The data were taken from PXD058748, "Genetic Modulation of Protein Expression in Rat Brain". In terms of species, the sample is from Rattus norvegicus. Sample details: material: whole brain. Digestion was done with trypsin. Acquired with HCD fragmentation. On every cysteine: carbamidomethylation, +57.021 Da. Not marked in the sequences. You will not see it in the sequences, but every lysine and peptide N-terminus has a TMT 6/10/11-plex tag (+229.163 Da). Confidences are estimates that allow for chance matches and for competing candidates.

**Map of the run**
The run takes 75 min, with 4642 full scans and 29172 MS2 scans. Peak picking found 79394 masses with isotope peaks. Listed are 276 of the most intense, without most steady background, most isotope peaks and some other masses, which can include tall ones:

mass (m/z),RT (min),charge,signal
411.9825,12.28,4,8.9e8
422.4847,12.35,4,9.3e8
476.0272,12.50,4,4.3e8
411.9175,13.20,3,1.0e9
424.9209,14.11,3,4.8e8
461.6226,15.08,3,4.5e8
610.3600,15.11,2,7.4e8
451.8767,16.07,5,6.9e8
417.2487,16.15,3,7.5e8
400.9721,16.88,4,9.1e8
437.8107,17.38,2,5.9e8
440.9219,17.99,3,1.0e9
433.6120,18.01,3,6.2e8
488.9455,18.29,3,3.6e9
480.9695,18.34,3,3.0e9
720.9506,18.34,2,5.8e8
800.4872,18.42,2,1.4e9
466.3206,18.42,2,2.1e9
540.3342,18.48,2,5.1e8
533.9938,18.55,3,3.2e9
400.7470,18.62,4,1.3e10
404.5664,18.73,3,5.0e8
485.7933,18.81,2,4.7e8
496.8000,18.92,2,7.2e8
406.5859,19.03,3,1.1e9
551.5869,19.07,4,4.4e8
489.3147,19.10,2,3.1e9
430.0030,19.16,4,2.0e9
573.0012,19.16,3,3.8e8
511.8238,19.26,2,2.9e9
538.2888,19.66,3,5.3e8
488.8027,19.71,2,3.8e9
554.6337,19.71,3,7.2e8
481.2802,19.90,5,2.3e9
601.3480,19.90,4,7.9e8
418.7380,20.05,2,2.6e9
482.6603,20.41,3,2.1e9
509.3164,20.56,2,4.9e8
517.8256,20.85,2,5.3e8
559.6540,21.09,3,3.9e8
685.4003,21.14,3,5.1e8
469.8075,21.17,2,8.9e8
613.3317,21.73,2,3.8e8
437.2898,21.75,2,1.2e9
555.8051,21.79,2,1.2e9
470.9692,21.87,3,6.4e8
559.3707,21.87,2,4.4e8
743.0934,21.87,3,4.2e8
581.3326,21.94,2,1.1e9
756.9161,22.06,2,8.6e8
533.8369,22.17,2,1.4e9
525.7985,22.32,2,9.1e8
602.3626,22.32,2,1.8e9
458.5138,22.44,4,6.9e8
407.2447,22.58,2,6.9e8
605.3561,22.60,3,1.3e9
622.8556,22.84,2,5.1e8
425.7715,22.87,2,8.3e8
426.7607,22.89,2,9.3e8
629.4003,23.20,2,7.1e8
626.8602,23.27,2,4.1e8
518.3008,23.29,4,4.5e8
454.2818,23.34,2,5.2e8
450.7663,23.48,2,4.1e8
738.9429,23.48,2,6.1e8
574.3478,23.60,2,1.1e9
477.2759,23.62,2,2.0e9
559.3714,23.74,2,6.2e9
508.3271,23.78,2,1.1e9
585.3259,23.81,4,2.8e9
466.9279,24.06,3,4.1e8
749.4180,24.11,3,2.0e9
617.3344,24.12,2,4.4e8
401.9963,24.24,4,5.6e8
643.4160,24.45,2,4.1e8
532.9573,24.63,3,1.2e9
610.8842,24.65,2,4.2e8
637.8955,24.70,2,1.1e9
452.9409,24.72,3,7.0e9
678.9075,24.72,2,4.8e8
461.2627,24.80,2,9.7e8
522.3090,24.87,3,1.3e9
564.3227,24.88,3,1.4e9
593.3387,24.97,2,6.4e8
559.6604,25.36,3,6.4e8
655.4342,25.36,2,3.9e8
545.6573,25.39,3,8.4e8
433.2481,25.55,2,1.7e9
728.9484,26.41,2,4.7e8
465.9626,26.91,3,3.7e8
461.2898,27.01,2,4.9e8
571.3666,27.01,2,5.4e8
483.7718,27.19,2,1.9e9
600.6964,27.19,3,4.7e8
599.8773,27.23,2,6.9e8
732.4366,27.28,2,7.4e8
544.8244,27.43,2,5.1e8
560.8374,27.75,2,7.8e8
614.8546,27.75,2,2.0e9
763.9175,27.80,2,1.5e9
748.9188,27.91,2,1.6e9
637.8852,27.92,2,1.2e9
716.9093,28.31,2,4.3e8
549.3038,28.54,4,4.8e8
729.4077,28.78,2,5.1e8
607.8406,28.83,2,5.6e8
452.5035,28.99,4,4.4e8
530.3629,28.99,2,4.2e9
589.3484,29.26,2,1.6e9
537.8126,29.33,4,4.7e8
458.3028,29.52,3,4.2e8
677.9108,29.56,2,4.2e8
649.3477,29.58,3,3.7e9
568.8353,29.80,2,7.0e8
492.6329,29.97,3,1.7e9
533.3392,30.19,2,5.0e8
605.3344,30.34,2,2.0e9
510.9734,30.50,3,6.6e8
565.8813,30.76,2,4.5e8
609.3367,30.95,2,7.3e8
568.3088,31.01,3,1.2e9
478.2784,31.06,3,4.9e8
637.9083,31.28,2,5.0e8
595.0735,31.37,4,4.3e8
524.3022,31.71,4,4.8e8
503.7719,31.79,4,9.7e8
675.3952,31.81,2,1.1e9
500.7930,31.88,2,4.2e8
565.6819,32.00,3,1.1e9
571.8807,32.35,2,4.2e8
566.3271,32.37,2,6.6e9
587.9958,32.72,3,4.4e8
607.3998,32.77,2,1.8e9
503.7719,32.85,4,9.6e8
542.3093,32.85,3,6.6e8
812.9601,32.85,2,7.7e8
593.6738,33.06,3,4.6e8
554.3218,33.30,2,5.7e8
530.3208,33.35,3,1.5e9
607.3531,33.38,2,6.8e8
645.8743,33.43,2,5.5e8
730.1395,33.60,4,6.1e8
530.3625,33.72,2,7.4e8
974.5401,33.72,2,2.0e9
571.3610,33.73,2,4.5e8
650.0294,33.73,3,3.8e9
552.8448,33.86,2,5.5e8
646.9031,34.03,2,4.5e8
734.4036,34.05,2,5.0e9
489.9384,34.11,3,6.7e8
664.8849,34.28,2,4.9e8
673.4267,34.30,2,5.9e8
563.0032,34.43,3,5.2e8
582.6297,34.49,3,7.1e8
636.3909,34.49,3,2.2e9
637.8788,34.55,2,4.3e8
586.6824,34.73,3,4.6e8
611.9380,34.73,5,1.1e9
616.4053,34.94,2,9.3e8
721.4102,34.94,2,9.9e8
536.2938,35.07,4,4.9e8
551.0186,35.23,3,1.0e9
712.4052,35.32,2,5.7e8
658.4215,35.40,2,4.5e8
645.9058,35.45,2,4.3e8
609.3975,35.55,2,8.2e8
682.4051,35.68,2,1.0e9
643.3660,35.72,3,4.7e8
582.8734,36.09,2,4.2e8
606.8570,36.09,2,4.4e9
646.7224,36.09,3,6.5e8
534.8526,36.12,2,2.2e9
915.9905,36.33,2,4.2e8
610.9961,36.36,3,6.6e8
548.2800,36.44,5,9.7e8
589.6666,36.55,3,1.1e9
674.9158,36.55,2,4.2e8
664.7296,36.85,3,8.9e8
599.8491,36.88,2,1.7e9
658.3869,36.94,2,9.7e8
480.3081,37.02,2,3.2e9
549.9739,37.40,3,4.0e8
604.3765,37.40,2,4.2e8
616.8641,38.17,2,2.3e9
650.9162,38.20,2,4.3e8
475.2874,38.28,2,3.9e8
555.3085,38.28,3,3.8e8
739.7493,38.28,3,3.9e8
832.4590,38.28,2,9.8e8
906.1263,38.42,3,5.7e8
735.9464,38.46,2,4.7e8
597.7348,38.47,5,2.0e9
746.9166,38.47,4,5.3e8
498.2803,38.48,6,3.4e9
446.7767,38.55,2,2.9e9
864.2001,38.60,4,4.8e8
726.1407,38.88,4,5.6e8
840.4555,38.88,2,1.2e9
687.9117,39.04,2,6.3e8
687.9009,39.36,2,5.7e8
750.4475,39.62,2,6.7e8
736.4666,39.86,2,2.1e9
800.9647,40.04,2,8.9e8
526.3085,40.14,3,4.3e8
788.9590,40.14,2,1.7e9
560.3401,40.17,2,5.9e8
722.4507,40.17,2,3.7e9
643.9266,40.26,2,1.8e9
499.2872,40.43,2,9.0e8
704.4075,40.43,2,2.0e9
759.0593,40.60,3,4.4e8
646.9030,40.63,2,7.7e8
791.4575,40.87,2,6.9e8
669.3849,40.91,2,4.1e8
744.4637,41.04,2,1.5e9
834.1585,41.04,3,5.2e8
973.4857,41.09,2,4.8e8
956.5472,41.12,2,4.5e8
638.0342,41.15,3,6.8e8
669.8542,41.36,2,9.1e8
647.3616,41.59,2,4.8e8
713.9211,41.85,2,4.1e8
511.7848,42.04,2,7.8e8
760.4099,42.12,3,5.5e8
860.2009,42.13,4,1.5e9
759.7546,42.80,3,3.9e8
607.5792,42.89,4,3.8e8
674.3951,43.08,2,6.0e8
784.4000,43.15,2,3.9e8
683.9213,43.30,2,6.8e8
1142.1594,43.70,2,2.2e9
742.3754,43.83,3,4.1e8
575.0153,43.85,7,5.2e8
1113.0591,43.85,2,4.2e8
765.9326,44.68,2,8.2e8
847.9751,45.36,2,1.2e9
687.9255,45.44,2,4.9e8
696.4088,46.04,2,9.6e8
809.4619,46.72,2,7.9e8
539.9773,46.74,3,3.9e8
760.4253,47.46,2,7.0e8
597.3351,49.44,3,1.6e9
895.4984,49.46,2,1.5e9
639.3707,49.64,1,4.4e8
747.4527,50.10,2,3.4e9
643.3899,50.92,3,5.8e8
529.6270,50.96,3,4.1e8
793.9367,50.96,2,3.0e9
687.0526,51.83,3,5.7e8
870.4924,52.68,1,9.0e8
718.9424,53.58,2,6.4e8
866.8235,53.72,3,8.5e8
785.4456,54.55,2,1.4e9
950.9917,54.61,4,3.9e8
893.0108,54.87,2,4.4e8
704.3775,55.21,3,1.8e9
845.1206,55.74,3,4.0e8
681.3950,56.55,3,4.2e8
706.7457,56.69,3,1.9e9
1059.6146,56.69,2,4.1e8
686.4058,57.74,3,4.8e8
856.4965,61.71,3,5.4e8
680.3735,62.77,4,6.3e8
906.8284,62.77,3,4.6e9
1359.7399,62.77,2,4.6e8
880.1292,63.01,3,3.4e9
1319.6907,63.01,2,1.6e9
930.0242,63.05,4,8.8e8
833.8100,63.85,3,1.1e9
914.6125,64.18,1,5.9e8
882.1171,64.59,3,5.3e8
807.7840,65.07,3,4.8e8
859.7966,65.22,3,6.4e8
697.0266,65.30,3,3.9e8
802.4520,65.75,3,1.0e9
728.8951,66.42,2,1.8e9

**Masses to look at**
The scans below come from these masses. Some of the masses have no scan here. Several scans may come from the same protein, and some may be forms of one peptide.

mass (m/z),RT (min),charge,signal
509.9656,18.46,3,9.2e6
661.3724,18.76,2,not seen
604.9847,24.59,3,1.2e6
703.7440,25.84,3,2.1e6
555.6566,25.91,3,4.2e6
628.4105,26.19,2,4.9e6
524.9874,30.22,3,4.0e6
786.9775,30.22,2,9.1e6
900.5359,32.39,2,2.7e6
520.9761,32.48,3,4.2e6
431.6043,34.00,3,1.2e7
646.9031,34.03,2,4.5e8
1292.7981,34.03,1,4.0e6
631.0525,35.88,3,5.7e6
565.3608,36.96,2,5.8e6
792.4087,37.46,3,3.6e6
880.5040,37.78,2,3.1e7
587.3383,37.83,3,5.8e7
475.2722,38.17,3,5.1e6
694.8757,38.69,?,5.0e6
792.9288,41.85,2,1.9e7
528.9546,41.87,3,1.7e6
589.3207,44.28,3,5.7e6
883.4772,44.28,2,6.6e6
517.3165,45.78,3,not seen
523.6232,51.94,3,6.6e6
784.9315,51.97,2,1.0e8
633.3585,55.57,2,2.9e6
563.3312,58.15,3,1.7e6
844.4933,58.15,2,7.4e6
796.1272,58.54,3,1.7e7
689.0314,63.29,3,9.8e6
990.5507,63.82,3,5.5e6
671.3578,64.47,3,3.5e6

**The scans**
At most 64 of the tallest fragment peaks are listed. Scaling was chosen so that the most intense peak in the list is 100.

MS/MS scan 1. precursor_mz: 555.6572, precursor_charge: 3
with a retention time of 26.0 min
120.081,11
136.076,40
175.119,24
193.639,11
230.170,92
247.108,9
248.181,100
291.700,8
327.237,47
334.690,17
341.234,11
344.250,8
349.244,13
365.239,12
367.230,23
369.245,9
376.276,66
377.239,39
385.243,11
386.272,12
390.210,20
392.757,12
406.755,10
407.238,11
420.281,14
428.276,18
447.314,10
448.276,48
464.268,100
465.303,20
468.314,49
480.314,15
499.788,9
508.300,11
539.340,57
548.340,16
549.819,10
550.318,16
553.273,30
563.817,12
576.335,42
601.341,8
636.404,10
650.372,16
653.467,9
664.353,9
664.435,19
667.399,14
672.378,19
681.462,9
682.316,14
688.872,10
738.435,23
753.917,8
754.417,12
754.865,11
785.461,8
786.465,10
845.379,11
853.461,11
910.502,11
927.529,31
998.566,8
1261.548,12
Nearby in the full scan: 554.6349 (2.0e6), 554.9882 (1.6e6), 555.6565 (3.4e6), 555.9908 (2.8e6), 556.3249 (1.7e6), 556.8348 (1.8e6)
Ions assigned:
136.076: imm(Y)
193.639: b1²⁺
230.170: cleaved tag
291.700: b3²⁺
341.234: b4²⁺
376.276: y1
386.272: b1
406.755: b5²⁺
464.268: b6²⁺
468.314: b2-NH3
499.788: b7²⁺
539.340: y2
563.817: b8²⁺
650.372: y3-NH3
653.467: a4
664.435: b4-NH3
667.399: y3
681.462: b4
738.435: y4
853.461: y5
910.502: b6-NH3
927.529: b6
998.566: b7
Call: RVPVMDAQYK, 99%
Source protein: Spectrin repeat containing nuclear envelope protein 1 (Syne1, A0ABK0LEP2)

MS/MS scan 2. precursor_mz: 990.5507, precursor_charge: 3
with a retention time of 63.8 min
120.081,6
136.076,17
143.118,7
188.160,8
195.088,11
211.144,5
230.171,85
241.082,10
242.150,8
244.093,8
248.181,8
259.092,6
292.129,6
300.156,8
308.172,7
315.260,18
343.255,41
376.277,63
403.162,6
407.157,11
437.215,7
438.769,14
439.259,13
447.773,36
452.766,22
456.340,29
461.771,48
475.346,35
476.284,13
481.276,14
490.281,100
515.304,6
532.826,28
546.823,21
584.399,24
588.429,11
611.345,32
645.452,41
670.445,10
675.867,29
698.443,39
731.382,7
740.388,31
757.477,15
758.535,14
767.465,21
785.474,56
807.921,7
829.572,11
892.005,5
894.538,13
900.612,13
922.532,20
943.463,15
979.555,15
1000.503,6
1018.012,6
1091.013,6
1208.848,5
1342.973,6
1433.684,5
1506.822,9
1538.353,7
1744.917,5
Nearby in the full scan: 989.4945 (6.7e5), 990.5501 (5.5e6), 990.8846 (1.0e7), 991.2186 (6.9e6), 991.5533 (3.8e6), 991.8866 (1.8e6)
Ions assigned:
136.076: imm(Y)
195.088: int HG
230.171: cleaved tag
241.082: int EE-H2O
242.150: int LQ
244.093: int QD
259.092: int EE
292.129: int YQ
300.156: int GIE
308.172: int HGI
315.260: a1
343.255: b1
376.277: y1
407.157: int YQD
437.215: int HGIE
452.766: b6-H2O²⁺
456.340: b2
461.771: b6²⁺
475.346: y2
481.276: b7-H2O²⁺
490.281: b7²⁺
546.823: b8²⁺
584.399: b3
588.429: y3
611.345: b9²⁺
645.452: y4
670.445: a4
675.867: b10²⁺
698.443: b4
731.382: b11-H2O²⁺
740.388: b11²⁺
757.477: a5
758.535: y5
767.465: b5-H2O
785.474: b5
829.572: y6
894.538: a6
900.612: y7
922.532: b6
943.463: b14²⁺
979.555: b7
Call: ILQNSHGIEEEYQDLAAALGLVK, 99%
Source protein: Rho guanine nucleotide exchange factor 2 (Arhgef2, Q5FVC2)

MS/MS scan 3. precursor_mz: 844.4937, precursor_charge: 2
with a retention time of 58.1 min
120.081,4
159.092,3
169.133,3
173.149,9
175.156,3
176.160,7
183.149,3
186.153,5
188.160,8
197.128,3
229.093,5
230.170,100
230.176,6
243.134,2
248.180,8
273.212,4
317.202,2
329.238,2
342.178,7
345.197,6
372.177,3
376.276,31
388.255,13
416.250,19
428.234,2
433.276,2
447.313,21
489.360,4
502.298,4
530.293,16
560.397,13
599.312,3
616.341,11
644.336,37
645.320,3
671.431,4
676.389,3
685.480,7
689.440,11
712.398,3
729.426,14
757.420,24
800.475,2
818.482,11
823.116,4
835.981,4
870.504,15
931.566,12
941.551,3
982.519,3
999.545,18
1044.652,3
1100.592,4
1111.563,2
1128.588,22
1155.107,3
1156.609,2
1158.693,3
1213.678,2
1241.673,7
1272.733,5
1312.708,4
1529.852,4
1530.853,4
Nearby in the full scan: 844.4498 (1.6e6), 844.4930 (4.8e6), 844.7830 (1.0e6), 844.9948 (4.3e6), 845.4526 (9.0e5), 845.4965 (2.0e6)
Ions assigned:
159.092: imm(W)
229.093: int NN
230.170: cleaved tag
243.134: int LE
342.178: int NNL
372.177: int LEE
376.276: y1
388.255: a1
416.250: b1
447.313: y2
502.298: a2
530.293: b2
560.397: y3
616.341: a3
644.336: b3
671.431: y4-H2O
689.440: y4
729.426: a4
757.420: b4
800.475: y5-H2O
818.482: y5
835.981: p-NH3²⁺
870.504: b5
931.566: y6
982.519: b6-NH3
999.545: b6
1044.652: y7
1100.592: a7
1111.563: b7-NH3
1128.588: b7
1158.693: y8
1213.678: a8
1241.673: b8
1272.733: y9
1312.708: b9
Call: WNNLLEEIAK, 99%
Source protein: Spectrin repeat containing nuclear envelope protein 1 (Syne1, A0ABK0LEP2)

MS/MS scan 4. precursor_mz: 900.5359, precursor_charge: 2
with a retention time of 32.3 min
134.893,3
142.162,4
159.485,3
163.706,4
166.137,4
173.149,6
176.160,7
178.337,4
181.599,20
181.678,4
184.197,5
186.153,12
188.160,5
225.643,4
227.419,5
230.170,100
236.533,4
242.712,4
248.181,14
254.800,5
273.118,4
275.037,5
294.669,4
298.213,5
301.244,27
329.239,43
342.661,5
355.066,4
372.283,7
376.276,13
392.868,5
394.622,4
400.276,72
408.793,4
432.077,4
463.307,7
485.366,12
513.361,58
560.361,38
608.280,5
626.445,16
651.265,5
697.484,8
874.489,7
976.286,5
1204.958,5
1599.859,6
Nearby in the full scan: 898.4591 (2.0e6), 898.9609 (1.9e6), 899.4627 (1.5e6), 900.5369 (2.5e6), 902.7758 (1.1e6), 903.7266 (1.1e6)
Ions assigned:
230.170: cleaved tag
298.213: int ALI
301.244: a1
329.239: b1
372.283: a2
376.276: y1
400.276: b2
463.307: y2
485.366: a3
513.361: b3
560.361: y3
626.445: b4
697.484: b5
874.489: y6
Call: VALIAQTGEQPSK, 99%
Source protein: Protein 4.2 (Epb42, A6HPL9)

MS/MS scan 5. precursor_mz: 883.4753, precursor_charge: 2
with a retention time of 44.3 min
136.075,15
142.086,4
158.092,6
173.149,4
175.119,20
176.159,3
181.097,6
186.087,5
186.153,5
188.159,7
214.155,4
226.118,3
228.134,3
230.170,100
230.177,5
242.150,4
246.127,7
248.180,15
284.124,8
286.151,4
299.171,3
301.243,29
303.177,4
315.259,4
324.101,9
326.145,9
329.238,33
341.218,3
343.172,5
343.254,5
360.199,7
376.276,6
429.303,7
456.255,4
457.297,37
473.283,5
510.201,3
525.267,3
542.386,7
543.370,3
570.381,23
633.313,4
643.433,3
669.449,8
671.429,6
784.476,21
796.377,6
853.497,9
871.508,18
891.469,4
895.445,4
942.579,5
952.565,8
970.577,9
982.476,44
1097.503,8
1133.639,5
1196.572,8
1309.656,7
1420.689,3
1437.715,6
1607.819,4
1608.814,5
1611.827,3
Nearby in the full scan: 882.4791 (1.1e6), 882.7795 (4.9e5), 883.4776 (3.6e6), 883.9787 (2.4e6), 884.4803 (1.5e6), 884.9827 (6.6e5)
Ions assigned:
136.075: imm(Y)
158.092: y1-NH3
175.119: y1
186.087: int GQ
214.155: int QL-CO
230.170: cleaved tag
242.150: int QL
286.151: y2-NH3
299.171: int IGQ
301.243: a1
303.177: y2
324.101: int YC
329.238: b1
341.218: int QLV
343.172: y3-NH3
360.199: y3
429.303: a2
456.255: y4-NH3
457.297: b2
473.283: y4
510.201: int SVYC
542.386: a3
570.381: b3
633.313: y5
669.449: b4
784.476: b5
796.377: y6
853.497: b6-H2O
871.508: b6
895.445: y7
942.579: a7
952.565: b7-H2O
970.577: b7
982.476: y8
1097.503: y9
1133.639: b8
1196.572: y10
1309.656: y11
1420.689: y12-NH3
1437.715: y12
Call: VQLVDSVYCIGQR, 99%
Source protein: Cytoplasmic protein (Nck2, A6INR5)

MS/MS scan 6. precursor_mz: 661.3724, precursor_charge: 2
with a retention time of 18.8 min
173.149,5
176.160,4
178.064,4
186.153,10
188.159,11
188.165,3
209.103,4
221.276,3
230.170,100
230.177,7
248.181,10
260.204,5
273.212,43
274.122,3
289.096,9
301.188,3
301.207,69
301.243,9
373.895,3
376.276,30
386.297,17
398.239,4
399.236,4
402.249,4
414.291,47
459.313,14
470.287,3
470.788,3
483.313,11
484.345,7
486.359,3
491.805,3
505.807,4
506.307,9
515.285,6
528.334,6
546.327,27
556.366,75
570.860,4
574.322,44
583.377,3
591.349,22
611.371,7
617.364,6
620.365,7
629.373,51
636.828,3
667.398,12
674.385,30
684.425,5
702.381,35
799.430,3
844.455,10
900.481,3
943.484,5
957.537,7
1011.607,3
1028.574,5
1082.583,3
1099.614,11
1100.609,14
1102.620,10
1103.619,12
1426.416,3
Ions assigned:
230.170: cleaved tag
273.212: a1
301.207: b1
376.276: y1
386.297: a2
414.291: b2
459.313: y2-CH4SO
546.327: a3
556.366: y3-CH4SO
574.322: b3
620.365: y3
629.373: p-CH4SO²⁺
674.385: a4
684.425: y4-CH4SO
702.381: b4
799.430: b5
844.455: y5-CH4SO
957.537: y6-CH4SO
Call: ALCQPM(ox)K, 98%
Source protein: Spectrin beta chain, non-erythrocytic 2 (Sptbn2, Q9QWN8)

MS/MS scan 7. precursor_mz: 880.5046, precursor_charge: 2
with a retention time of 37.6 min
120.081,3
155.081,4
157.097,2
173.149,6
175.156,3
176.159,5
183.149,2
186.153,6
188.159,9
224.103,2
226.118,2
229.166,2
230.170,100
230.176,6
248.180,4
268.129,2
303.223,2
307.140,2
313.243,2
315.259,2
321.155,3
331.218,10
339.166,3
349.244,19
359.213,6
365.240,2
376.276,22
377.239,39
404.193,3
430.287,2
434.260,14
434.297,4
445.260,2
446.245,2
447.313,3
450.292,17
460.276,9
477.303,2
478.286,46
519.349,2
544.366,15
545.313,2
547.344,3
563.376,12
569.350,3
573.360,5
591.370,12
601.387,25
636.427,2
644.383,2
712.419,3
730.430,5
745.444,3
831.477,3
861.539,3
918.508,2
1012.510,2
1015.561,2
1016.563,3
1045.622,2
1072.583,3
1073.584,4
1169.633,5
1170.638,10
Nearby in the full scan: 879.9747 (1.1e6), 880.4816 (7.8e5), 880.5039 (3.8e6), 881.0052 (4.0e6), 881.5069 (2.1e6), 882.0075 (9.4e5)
Ions assigned:
120.081: imm(F)
155.081: int PG
226.118: int GPA
230.170: cleaved tag
339.166: int PGPS
349.244: a1
376.276: y1
377.239: b1
430.287: y2-NH3
447.313: y2
450.292: a2
460.276: b2-H2O
478.286: b2
544.366: y3
563.376: a3
573.360: b3-H2O
591.370: b3
601.387: y4
712.419: y5-H2O
730.430: y5
745.444: b5
831.477: y6
918.508: y7
1015.561: y8
1072.583: y9
1073.584: y9+i
1169.633: y10
Call: FTLPGPSTEGPAK, 99%
Source protein: Protein rogdi homolog (Rogdi, Q4V7D2)

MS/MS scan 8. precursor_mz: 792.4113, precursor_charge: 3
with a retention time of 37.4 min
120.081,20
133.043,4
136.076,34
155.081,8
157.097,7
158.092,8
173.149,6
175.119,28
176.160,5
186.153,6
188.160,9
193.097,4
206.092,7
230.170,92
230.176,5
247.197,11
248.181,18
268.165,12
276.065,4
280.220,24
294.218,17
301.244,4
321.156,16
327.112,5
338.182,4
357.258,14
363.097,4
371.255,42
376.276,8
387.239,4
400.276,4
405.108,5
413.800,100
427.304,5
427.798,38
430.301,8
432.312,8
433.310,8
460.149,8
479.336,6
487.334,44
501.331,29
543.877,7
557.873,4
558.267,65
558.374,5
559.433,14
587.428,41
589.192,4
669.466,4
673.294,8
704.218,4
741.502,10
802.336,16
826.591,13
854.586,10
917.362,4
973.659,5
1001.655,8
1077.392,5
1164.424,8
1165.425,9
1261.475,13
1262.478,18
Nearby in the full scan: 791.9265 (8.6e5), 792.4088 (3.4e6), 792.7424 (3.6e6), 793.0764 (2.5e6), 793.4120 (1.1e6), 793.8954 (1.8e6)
Ions assigned:
120.081: imm(F)
133.043: imm(C(cam))
136.076: imm(Y)
155.081: int PG
158.092: y1-NH3
175.119: y1
230.170: cleaved tag
268.165: int PGI
276.065: int CD
294.218: b1²⁺
321.156: y2-NH3
338.182: y2
363.097: int SCD
371.255: b3²⁺
405.108: int CDE
427.798: b4²⁺
460.149: int PSCD
501.331: b5²⁺
557.873: b6²⁺
558.267: y4
558.374: b6²⁺+i
559.433: a1
587.428: b1
589.192: int PSCDE
673.294: y5
704.218: int PSCDED
741.502: b3
802.336: y6
826.591: a4
854.586: b4
917.362: y7
973.659: a5
1001.655: b5
1077.392: y8
1164.424: y9
1165.425: y9+i
1261.475: y10
1262.478: y10+i
Call: KPGIFIPSCDEDGYYR, 99%
Source protein: SPARC/osteonectin, cwcv and kazal like domains proteoglycan 2 (Spock2, A0ABK0M3A9)

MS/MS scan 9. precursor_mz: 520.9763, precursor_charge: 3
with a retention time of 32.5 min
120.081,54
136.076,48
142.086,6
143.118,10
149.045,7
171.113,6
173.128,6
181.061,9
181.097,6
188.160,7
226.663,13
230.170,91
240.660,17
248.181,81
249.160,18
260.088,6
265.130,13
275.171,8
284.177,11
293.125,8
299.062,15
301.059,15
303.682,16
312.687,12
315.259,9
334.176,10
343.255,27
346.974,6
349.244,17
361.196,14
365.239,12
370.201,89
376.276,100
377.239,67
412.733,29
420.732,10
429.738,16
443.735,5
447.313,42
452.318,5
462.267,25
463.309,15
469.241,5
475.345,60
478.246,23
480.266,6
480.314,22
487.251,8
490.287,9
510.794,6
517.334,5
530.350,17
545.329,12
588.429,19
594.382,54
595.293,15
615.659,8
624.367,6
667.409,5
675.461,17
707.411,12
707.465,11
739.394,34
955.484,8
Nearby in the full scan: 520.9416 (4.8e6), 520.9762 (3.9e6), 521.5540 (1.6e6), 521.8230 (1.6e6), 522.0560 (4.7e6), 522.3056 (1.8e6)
Ions assigned:
120.081: imm(F)
230.170: cleaved tag
240.660: b2²⁺
260.088: int SGD
275.171: b3-H2O²⁺
284.177: b3²⁺
303.682: b4-H2O²⁺
312.687: b4²⁺
315.259: a1
343.255: b1
361.196: b5-H2O²⁺
370.201: b5²⁺
376.276: y1
443.735: b6²⁺
452.318: a2
475.345: y2
478.246: b7-H2O²⁺
480.314: b2
487.251: b7²⁺
588.429: y3
624.367: b4
675.461: y4
739.394: b5
955.484: b7-H2O
Call: IHSGDFSLVK, 99%
Source protein: Spectrin repeat containing nuclear envelope protein 1 (Syne1, A0ABK0LEP2)

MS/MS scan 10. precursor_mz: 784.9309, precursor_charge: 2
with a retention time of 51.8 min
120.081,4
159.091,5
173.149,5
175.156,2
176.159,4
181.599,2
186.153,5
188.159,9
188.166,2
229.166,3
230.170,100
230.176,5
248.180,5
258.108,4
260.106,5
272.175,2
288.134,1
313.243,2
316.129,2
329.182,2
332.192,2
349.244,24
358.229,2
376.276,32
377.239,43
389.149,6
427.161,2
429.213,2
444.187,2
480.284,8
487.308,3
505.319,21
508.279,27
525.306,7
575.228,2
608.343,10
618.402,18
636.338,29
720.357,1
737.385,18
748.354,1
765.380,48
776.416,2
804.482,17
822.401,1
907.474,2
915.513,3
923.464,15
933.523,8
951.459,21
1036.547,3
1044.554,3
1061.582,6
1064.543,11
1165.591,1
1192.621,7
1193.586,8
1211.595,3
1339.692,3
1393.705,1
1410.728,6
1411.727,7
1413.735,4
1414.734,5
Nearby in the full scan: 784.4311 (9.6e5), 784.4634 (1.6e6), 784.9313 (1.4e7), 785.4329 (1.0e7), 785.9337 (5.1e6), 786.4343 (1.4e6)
Ions assigned:
120.081: imm(F)
159.091: imm(W)
230.170: cleaved tag
258.108: int QE
260.106: int MQ
288.134: int EW-CO
316.129: int EW
349.244: a1
376.276: y1
377.239: b1
389.149: int MQE
429.213: int EWL
444.187: int QEW
480.284: a2
487.308: y2-H2O
505.319: y2
508.279: b2
575.228: int MQEW
608.343: a3
618.402: y3
636.338: b3
737.385: a4
748.354: b4-NH3
765.380: b4
776.416: p-NH3²⁺
804.482: y4
915.513: y5-H2O
923.464: a5
933.523: y5
951.459: b5
1036.547: a6
1044.554: y6-NH3
1061.582: y6
1064.543: b6
1165.591: a7
1192.621: y7
1193.586: b7
Call: FMQEWLEK, 99%
Source protein: acylphosphatase (Acyp1, A0A0G2K899)

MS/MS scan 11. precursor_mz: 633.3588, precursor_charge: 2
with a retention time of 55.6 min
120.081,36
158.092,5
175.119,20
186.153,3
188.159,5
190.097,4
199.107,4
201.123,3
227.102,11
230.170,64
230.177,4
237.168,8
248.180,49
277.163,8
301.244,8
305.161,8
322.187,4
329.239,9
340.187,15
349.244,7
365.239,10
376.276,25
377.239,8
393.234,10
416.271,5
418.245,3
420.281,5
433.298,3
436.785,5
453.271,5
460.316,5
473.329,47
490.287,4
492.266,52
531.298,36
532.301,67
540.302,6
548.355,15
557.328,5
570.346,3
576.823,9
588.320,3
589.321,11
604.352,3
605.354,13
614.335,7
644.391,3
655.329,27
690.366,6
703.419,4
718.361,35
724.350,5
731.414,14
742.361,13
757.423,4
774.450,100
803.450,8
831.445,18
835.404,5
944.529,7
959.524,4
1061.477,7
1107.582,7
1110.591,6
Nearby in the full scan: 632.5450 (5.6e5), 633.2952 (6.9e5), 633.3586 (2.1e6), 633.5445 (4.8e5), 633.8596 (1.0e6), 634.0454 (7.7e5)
Ions assigned:
120.081: imm(F)
158.092: y1-NH3
175.119: y1
230.170: cleaved tag
305.161: y2-NH3
322.187: y2
340.187: int PEL
349.244: a1
377.239: b1
418.245: y3-NH3
453.271: int PELL
492.266: b2
548.355: y4
589.321: b3
690.366: a4
718.361: b4
757.423: y6-NH3
774.450: y6
803.450: a5
831.445: b5
944.529: b6
Call: FDPELLFR, 99%
Source protein: Prostaglandin G/H synthase 1 (Ptgs1, Q63921)

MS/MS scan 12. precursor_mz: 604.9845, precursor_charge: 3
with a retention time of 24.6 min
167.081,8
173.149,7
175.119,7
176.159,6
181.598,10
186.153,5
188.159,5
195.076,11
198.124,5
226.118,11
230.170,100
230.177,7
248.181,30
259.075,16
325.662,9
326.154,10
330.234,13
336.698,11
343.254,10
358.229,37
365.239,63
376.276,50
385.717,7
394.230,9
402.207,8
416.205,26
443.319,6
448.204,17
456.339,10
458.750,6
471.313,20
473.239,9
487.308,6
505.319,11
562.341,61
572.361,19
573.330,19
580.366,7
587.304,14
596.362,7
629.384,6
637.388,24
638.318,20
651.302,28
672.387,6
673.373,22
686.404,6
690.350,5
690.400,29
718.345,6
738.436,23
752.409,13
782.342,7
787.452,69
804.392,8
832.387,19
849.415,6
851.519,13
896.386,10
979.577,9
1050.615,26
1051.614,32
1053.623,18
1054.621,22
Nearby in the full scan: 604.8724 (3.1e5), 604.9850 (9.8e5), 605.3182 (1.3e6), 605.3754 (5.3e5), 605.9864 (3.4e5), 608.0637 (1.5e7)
Ions assigned:
230.170: cleaved tag
330.234: a1
336.698: y4-H2O²⁺
358.229: b1
376.276: y1
385.717: y5-NH3²⁺
394.230: y5²⁺
487.308: y2-H2O
505.319: y2
562.341: y3
651.302: b3-NH3
672.387: y4-H2O
673.373: y4-NH3
690.400: y4
782.342: b4-NH3
787.452: y5
849.415: b5-CH4SO
896.386: b5-NH3
Call: QM(ox)YMNLPQGEK, 70%; QMYM(ox)NLPQGEK, 30%
Source protein: Glutamine synthetase (Glul, P09606)

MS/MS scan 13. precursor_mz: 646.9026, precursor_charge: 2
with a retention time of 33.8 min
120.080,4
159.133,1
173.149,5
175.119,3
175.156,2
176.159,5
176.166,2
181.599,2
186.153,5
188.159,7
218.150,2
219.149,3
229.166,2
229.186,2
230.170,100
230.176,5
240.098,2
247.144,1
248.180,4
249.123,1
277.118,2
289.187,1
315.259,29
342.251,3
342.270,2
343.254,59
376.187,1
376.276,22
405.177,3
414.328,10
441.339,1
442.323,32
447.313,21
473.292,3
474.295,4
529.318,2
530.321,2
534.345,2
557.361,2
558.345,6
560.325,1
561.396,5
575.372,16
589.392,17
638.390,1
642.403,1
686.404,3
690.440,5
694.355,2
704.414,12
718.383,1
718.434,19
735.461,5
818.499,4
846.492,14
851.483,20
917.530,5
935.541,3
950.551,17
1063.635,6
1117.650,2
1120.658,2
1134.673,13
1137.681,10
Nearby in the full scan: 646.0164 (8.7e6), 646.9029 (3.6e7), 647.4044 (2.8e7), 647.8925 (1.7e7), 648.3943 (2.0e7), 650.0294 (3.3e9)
Ions assigned:
120.080: imm(F)
219.149: int VF-CO
230.170: cleaved tag
247.144: int VF
249.123: int FE-CO
277.118: int FE
315.259: a1
343.254: b1
376.187: int VFE
376.276: y1
405.177: int FEQ
414.328: a2
442.323: b2
447.313: y2
557.361: y3-H2O
558.345: y3-NH3
561.396: a3
575.372: y3
589.392: b3
638.390: p-NH3²⁺
686.404: y4-H2O
690.440: a4
704.414: y4
718.434: b4
818.499: a5
846.492: b5
851.483: y5
917.530: b6
950.551: y6
Call: LVFEQAK, 99%
Source protein: Protein Niban 2 (Niban2, B4F7E8)

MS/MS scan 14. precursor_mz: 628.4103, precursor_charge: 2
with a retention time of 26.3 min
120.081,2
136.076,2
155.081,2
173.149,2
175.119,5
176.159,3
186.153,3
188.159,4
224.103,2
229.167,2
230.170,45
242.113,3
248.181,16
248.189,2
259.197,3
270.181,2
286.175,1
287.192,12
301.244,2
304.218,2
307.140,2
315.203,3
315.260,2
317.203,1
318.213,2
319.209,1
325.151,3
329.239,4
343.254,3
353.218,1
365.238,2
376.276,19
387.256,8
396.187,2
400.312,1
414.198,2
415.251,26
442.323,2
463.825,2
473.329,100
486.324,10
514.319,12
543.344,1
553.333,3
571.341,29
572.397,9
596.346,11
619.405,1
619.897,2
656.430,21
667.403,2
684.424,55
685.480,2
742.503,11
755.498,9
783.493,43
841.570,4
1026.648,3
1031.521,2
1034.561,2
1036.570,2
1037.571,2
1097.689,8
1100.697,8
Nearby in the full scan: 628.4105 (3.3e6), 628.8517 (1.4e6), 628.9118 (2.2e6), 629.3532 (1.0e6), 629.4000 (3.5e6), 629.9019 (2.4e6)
Ions assigned:
230.170: cleaved tag
259.197: a1
270.181: int VGL
287.192: b1
376.276: y1
387.256: a2
415.251: b2
473.329: y2
486.324: a3
514.319: b3
543.344: a4
553.333: b4-H2O
571.341: b4
572.397: y3
619.405: p-H2O²⁺
619.897: p-NH3²⁺
656.430: a5
667.403: b5-NH3
684.424: b5
685.480: y4
742.503: y5
755.498: a6
783.493: b6
841.570: y6
Call: GQVGLVPK, 99%
Source protein: Cytoplasmic protein (Nck2, A6INR5)

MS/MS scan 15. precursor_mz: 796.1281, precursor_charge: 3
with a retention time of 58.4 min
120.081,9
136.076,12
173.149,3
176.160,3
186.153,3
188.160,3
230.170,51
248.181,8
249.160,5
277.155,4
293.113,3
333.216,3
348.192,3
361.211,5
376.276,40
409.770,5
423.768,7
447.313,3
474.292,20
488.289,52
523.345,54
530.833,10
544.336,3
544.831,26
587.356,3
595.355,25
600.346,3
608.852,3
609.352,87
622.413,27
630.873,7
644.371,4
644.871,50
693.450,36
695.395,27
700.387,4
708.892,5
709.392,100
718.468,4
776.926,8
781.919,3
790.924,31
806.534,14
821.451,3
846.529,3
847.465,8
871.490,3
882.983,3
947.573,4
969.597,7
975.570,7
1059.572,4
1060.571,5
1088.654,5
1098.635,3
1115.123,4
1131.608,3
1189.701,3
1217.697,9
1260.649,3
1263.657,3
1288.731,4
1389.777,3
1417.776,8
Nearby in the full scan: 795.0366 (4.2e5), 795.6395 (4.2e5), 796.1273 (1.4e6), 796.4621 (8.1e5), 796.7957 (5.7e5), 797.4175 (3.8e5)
Ions assigned:
120.081: imm(F)
136.076: imm(Y)
230.170: cleaved tag
249.160: int YL-CO
277.155: int YL
293.113: int EY
333.216: a1
348.192: int YLA
361.211: b1
376.276: y1
423.768: b3²⁺
488.289: b4²⁺
523.345: y2
544.831: b5²⁺
600.346: b6-H2O²⁺
609.352: b6²⁺
622.413: y3
644.871: b7²⁺
693.450: y4
700.387: b8-H2O²⁺
709.392: b8²⁺
718.468: b2
781.919: b9-H2O²⁺
790.924: b9²⁺
806.534: y5
846.529: b3
847.465: b10²⁺
882.983: b11²⁺
947.573: a4
969.597: y6
975.570: b4
1088.654: b5
1098.635: y7
1189.701: a6
1217.697: b6
1288.731: b7
1389.777: a8
1417.776: b8
Call: MKQELEAEYLAVFK, 99%
Source protein: Sorting nexin-5 (Snx5, B1H267)

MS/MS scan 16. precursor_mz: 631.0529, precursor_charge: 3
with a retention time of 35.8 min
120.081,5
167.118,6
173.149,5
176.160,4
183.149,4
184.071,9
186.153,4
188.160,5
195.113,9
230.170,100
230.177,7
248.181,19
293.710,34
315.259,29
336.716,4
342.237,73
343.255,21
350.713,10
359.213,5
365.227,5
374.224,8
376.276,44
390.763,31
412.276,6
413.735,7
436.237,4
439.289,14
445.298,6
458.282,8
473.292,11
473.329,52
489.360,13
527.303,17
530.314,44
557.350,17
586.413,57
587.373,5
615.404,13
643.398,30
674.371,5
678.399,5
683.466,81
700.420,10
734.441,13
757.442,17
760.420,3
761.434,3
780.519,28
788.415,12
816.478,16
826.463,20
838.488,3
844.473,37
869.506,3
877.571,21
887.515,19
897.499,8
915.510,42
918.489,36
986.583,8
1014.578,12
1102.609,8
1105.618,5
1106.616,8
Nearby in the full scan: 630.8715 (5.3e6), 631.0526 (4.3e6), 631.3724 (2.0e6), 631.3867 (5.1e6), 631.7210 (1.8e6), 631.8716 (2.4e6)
Ions assigned:
167.118: int PP-CO
195.113: int PP
230.170: cleaved tag
293.710: y3²⁺
342.237: y4²⁺
374.224: b2
376.276: y1
390.763: y5²⁺
439.289: y6²⁺
445.298: a3
473.292: b3
489.360: y2
530.314: b4
586.413: y3
615.404: a5
643.398: b5
683.466: y4
700.420: b6
757.442: b7
780.519: y5
816.478: a8
826.463: b8-H2O
844.473: b8
877.571: y6
887.515: a9
897.499: b9-H2O
915.510: b9
986.583: a10
1014.578: b10
Call: GSVGIGGSAVPPPPIK, 99%
Source protein: YTH domain-containing family protein (Ythdf3, A6IH99)

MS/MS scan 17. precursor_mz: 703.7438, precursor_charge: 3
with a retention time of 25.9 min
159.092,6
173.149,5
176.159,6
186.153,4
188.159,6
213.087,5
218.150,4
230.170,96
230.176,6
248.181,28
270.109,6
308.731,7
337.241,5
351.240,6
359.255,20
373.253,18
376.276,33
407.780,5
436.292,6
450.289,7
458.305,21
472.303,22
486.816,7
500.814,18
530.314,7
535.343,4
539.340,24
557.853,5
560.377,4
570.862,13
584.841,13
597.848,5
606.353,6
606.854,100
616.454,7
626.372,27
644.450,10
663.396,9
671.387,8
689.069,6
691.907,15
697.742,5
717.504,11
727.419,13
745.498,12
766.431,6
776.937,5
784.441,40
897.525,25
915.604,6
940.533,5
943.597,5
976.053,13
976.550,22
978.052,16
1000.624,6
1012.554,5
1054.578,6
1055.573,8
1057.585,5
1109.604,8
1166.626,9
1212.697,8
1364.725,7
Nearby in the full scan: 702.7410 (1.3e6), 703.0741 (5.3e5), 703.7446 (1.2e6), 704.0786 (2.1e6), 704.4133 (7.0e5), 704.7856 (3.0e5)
Ions assigned:
213.087: int PD
230.170: cleaved tag
270.109: int GPD
373.253: b3²⁺
376.276: y1
472.303: b5²⁺
500.814: b6²⁺
539.340: y2
597.848: b8-H2O²⁺
606.854: b8²⁺
616.454: a2
626.372: y3
644.450: b2
663.396: b9²⁺
691.907: b10²⁺
697.742: p-H2O³⁺
717.504: a3
727.419: y4
745.498: b3
766.431: y5-H2O
776.937: b12-H2O²⁺
784.441: y5
897.525: y6
915.604: a5
943.597: b5
1000.624: b6
1012.554: y7
1109.604: y8
1166.626: y9
1212.697: b8
1364.725: y11
Call: GKTPTGPDLGTSYK, 99%
Source protein: Spectrin repeat containing nuclear envelope protein 1 (Syne1, A0ABK0LEP2)

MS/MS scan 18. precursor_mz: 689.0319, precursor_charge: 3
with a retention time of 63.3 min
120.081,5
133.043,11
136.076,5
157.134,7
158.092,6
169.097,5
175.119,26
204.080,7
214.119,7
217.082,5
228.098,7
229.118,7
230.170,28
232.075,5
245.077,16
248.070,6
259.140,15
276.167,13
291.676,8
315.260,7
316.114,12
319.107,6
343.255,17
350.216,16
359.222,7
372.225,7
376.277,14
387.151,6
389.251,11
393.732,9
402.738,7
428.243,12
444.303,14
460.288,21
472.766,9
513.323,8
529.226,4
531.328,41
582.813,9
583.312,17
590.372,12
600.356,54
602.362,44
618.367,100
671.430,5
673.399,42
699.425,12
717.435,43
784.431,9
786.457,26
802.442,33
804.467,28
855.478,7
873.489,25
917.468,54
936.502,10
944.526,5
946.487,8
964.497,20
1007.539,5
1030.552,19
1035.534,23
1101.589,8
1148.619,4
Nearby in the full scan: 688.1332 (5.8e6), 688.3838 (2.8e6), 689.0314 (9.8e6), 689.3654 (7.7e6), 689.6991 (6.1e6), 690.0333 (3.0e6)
Ions assigned:
133.043: imm(C(cam))
158.092: y1-NH3
175.119: y1
204.080: int CA-CO
214.119: int AAA
217.082: int DE-CO
229.118: int LD
230.170: cleaved tag
232.075: int CA
245.077: int DE
248.070: int SC
259.140: y2-NH3
276.167: y2
315.260: a1
316.114: int DEA
319.107: int SCA
343.255: b1
372.225: y3-NH3
387.151: int DEAA
389.251: y3
444.303: b2
460.288: y4
513.323: b3-H2O
590.372: a4
600.356: b4-H2O
602.362: y6
618.367: b4
673.399: y7
699.425: b5-H2O
717.435: b5
784.431: y8-H2O
786.457: b6-H2O
802.442: y8
804.467: b6
917.468: y9
936.502: a7
946.487: b7-H2O
964.497: b7
1007.539: a8
1030.552: y10
1035.534: b8
1101.589: y11
1148.619: b9
Call: LTSSVSCALDEAAAALTR, 99%
Source protein: K Homology domain-containing protein (Ankhd1, A0ABK0LAD1)

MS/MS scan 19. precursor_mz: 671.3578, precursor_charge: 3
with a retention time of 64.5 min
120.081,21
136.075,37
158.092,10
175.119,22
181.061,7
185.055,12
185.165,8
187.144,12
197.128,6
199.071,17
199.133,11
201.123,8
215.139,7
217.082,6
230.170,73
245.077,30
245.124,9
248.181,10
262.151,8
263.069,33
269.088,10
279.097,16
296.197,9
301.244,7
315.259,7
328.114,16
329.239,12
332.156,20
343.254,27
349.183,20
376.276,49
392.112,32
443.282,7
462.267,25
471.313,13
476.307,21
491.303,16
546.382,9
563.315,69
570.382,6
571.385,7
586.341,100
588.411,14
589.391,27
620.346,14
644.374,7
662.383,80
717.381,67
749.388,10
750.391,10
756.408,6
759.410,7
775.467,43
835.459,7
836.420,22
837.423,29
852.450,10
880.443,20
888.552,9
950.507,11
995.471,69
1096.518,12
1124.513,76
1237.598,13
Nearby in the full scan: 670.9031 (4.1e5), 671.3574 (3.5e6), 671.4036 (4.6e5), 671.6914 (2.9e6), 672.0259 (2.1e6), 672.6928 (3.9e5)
Ions assigned:
136.075: imm(Y)
158.092: y1-NH3
175.119: y1
187.144: int TI-CO
197.128: int TI-H2O
201.123: int VT
215.139: int TI
217.082: int DE-CO
230.170: cleaved tag
245.077: int DE
245.124: y2-NH3
262.151: y2
279.097: int YD
315.259: a1
332.156: y3-NH3
343.254: b1
349.183: y3
462.267: y4
471.313: b2
563.315: y5
586.341: b3
644.374: y6-H2O
662.383: y6
717.381: b4
775.467: y7
852.450: a5
880.443: b5
888.552: y8
995.471: b6
1096.518: a7
1124.513: b7
1237.598: b8
Call: LQDMYDELLVTISSR, 99%
Source protein: Spectrin repeat containing nuclear envelope protein 1 (Syne1, A0ABK0LEP2)

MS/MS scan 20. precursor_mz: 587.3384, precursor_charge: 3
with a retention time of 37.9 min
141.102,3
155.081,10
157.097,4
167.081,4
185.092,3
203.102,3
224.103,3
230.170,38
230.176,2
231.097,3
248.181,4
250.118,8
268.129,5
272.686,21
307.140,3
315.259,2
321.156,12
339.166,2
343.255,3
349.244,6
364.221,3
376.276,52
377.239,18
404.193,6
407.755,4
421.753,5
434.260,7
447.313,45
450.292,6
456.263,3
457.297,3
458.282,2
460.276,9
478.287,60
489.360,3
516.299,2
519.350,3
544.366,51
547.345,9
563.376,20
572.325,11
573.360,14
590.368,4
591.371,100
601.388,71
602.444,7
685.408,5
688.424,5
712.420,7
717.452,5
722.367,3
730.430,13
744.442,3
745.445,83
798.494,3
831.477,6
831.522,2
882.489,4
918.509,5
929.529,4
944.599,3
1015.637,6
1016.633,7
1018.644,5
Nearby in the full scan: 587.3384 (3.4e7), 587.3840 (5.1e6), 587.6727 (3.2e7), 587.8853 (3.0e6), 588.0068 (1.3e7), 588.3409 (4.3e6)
Same neutral mass as scan 7, at another charge and at about the same time. Shared peaks include that scan's b5, y1, y2, y3, y4, y5, y6 and y7.
Ions assigned:
155.081: int PG
157.097: int PS-CO
167.081: int PS-H2O
185.092: int PS
203.102: int TE-CO
230.170: cleaved tag
231.097: int TE
272.686: y3²⁺
339.166: int PGPS
349.244: a1
376.276: y1
377.239: b1
447.313: y2
450.292: a2
460.276: b2-H2O
478.287: b2
544.366: y3
563.376: a3
573.360: b3-H2O
591.371: b3
601.388: y4
688.424: b4
712.420: y5-H2O
717.452: a5
730.430: y5
745.445: b5
831.477: y6
918.509: y7
929.529: b7
Call: FTLPGPSTEGPAK, 99%
Source protein: Protein rogdi homolog (Rogdi, Q4V7D2)

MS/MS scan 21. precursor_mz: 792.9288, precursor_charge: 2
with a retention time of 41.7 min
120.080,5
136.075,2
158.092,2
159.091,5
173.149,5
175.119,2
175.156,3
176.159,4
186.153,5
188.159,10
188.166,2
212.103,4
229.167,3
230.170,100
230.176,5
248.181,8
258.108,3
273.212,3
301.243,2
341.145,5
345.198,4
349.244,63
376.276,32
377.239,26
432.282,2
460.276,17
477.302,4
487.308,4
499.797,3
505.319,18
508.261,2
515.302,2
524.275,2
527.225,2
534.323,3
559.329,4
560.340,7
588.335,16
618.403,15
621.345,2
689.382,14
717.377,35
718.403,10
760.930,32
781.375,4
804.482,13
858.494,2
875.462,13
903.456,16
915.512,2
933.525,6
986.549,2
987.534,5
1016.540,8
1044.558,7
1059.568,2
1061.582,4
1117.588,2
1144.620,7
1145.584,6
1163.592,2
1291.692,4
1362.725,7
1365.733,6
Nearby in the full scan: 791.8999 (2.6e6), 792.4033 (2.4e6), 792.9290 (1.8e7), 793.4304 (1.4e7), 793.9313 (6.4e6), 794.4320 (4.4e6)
Against scan 10, this peptide measures about 16.00 Da heavier. Recurring here: scan 10's b1, y1, y2, y3, y4, y5 and y6. Moved by the same mass: that scan's b2 to 524.275, b4 to 781.375.
Ions assigned:
120.080: imm(F)
159.091: imm(W)
230.170: cleaved tag
349.244: a1
376.276: y1
377.239: b1
460.276: b2-CH4SO
487.308: y2-H2O
505.319: y2
524.275: b2
588.335: b3-CH4SO
618.403: y3
717.377: b4-CH4SO
760.930: p-CH4SO²⁺
781.375: b4
804.482: y4
903.456: b5-CH4SO
915.512: y5-H2O
933.525: y5
1016.540: b6-CH4SO
1044.558: y6-NH3
1061.582: y6
1144.620: y7-CH4SO
1145.584: b7-CH4SO
Call: FM(ox)QEWLEK, 99%
Source protein: acylphosphatase (Acyp1, A0A0G2K899)

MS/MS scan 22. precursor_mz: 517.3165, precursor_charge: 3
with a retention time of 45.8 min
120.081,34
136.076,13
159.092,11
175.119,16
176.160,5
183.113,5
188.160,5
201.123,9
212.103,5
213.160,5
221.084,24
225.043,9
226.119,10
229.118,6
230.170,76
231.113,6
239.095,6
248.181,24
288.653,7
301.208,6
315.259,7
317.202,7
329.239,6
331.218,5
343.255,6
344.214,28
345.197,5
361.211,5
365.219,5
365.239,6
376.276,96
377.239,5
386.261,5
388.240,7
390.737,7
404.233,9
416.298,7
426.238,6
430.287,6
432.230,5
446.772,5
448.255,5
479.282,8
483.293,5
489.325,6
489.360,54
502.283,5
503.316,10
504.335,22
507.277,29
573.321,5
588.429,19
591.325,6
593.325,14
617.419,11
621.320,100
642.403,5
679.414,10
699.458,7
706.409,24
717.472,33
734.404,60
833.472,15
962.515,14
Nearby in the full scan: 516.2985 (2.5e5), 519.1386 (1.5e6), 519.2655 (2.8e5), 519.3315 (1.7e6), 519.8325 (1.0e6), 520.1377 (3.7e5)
Ions assigned:
136.076: imm(Y)
201.123: int VE-CO
213.160: int LV
229.118: int VE
230.170: cleaved tag
344.214: b1
376.276: y1
479.282: a2
489.360: y2
507.277: b2
588.429: y3
593.325: a3
621.320: b3
699.458: y4-H2O
706.409: a4
717.472: y4
734.404: b4
833.472: b5
962.515: b6
Call: NYNLVEVLK, 99%
Source protein: Heparin cofactor 2 (Serpind1, Q64268)

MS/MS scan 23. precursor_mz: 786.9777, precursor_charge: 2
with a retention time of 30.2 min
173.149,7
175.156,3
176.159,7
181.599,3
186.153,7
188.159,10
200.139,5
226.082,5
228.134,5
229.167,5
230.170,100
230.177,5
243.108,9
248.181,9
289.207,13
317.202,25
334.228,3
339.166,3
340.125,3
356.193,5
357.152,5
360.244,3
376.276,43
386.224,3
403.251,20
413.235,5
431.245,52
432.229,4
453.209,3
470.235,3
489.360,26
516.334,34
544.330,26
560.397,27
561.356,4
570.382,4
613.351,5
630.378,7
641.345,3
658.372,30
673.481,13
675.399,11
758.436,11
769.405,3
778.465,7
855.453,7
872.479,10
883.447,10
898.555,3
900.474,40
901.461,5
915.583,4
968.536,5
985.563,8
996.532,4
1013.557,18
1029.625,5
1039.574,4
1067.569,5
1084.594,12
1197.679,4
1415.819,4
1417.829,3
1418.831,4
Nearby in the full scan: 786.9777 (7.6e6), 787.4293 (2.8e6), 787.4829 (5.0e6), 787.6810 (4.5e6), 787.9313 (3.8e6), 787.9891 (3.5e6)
Ions assigned:
200.139: int NL-CO
228.134: int NL
230.170: cleaved tag
243.108: int NQ
289.207: a1
317.202: b1
356.193: int LNQ
357.152: int NQN
376.276: y1
403.251: a2
413.235: b2-H2O
431.245: b2
470.235: int NLNQ
489.360: y2
516.334: a3
544.330: b3
560.397: y3
630.378: a4
641.345: b4-NH3
658.372: b4
673.481: y4
769.405: b5-NH3
778.465: p-NH3²⁺
872.479: a6
883.447: b6-NH3
898.555: y6-NH3
900.474: b6
915.583: y6
985.563: a7
996.532: b7-NH3
1013.557: b7
1029.625: y7
1067.569: b8-NH3
1084.594: b8
1197.679: b9
Call: SNLNQNLALK, 99%
Source protein: Spectrin repeat containing nuclear envelope protein 1 (Syne1, A0ABK0LEP2)

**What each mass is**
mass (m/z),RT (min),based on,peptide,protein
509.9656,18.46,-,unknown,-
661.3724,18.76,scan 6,ALCQPM(ox)K,Sptbn2
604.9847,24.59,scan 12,QM(ox)YMNLPQGEK (site uncertain),Glul
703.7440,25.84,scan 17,GKTPTGPDLGTSYK,Syne1
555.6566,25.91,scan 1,RVPVMDAQYK,Syne1
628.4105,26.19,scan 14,GQVGLVPK,Nck2
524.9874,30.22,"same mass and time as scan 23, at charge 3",SNLNQNLALK,Syne1
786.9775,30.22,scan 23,SNLNQNLALK,Syne1
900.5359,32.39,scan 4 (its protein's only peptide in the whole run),VALIAQTGEQPSK,Epb42 (rests on one peptide)
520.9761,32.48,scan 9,IHSGDFSLVK,Syne1
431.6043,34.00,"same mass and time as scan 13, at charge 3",LVFEQAK,Niban2
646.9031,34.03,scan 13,LVFEQAK,Niban2
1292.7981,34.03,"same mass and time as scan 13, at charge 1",LVFEQAK,Niban2
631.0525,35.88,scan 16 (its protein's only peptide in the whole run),GSVGIGGSAVPPPPIK,Ythdf3 (rests on one peptide)
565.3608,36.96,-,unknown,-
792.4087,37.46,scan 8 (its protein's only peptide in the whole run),KPGIFIPSCDEDGYYR,Spock2 (rests on one peptide)
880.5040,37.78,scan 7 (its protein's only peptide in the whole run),FTLPGPSTEGPAK,Rogdi (rests on one peptide)
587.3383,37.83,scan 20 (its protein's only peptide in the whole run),FTLPGPSTEGPAK,Rogdi (rests on one peptide)
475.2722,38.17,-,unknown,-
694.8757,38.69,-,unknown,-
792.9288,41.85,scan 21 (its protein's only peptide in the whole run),FM(ox)QEWLEK,Acyp1 (rests on one peptide)
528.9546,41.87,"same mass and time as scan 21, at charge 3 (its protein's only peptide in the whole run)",FM(ox)QEWLEK,Acyp1 (rests on one peptide)
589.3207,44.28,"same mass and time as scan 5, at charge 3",VQLVDSVYCIGQR,Nck2
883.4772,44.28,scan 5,VQLVDSVYCIGQR,Nck2
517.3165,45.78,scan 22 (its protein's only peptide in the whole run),NYNLVEVLK,Serpind1 (rests on one peptide)
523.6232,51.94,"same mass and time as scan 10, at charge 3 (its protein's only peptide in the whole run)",FMQEWLEK,Acyp1 (rests on one peptide)
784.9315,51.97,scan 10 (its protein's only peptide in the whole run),FMQEWLEK,Acyp1 (rests on one peptide)
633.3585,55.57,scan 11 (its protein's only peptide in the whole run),FDPELLFR,Ptgs1 (rests on one peptide)
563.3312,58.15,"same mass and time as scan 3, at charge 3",WNNLLEEIAK,Syne1
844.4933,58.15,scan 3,WNNLLEEIAK,Syne1
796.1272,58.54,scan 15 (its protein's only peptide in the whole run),MKQELEAEYLAVFK,Snx5 (rests on one peptide)
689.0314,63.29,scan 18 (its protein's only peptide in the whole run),LTSSVSCALDEAAAALTR,Ankhd1 (rests on one peptide)
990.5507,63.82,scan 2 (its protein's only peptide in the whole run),ILQNSHGIEEEYQDLAAALGLVK,Arhgef2 (rests on one peptide)
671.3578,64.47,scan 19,LQDMYDELLVTISSR,Syne1

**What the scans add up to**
- Scans 1, 3, 9, 17, 19 and 23: 6 peptides of Spectrin repeat containing nuclear envelope protein 1 (Syne1, A0ABK0LEP2). These scans cover residues 745-754, 2147-2156, 6566-6580, 6582-6591, 7223-7232 and 8382-8395 of its 8820 residues.
- Scans 5 and 14: 2 peptides of Cytoplasmic protein (Nck2, A6INR5). These scans cover residues 242-249 and 335-347 of its 380 residues.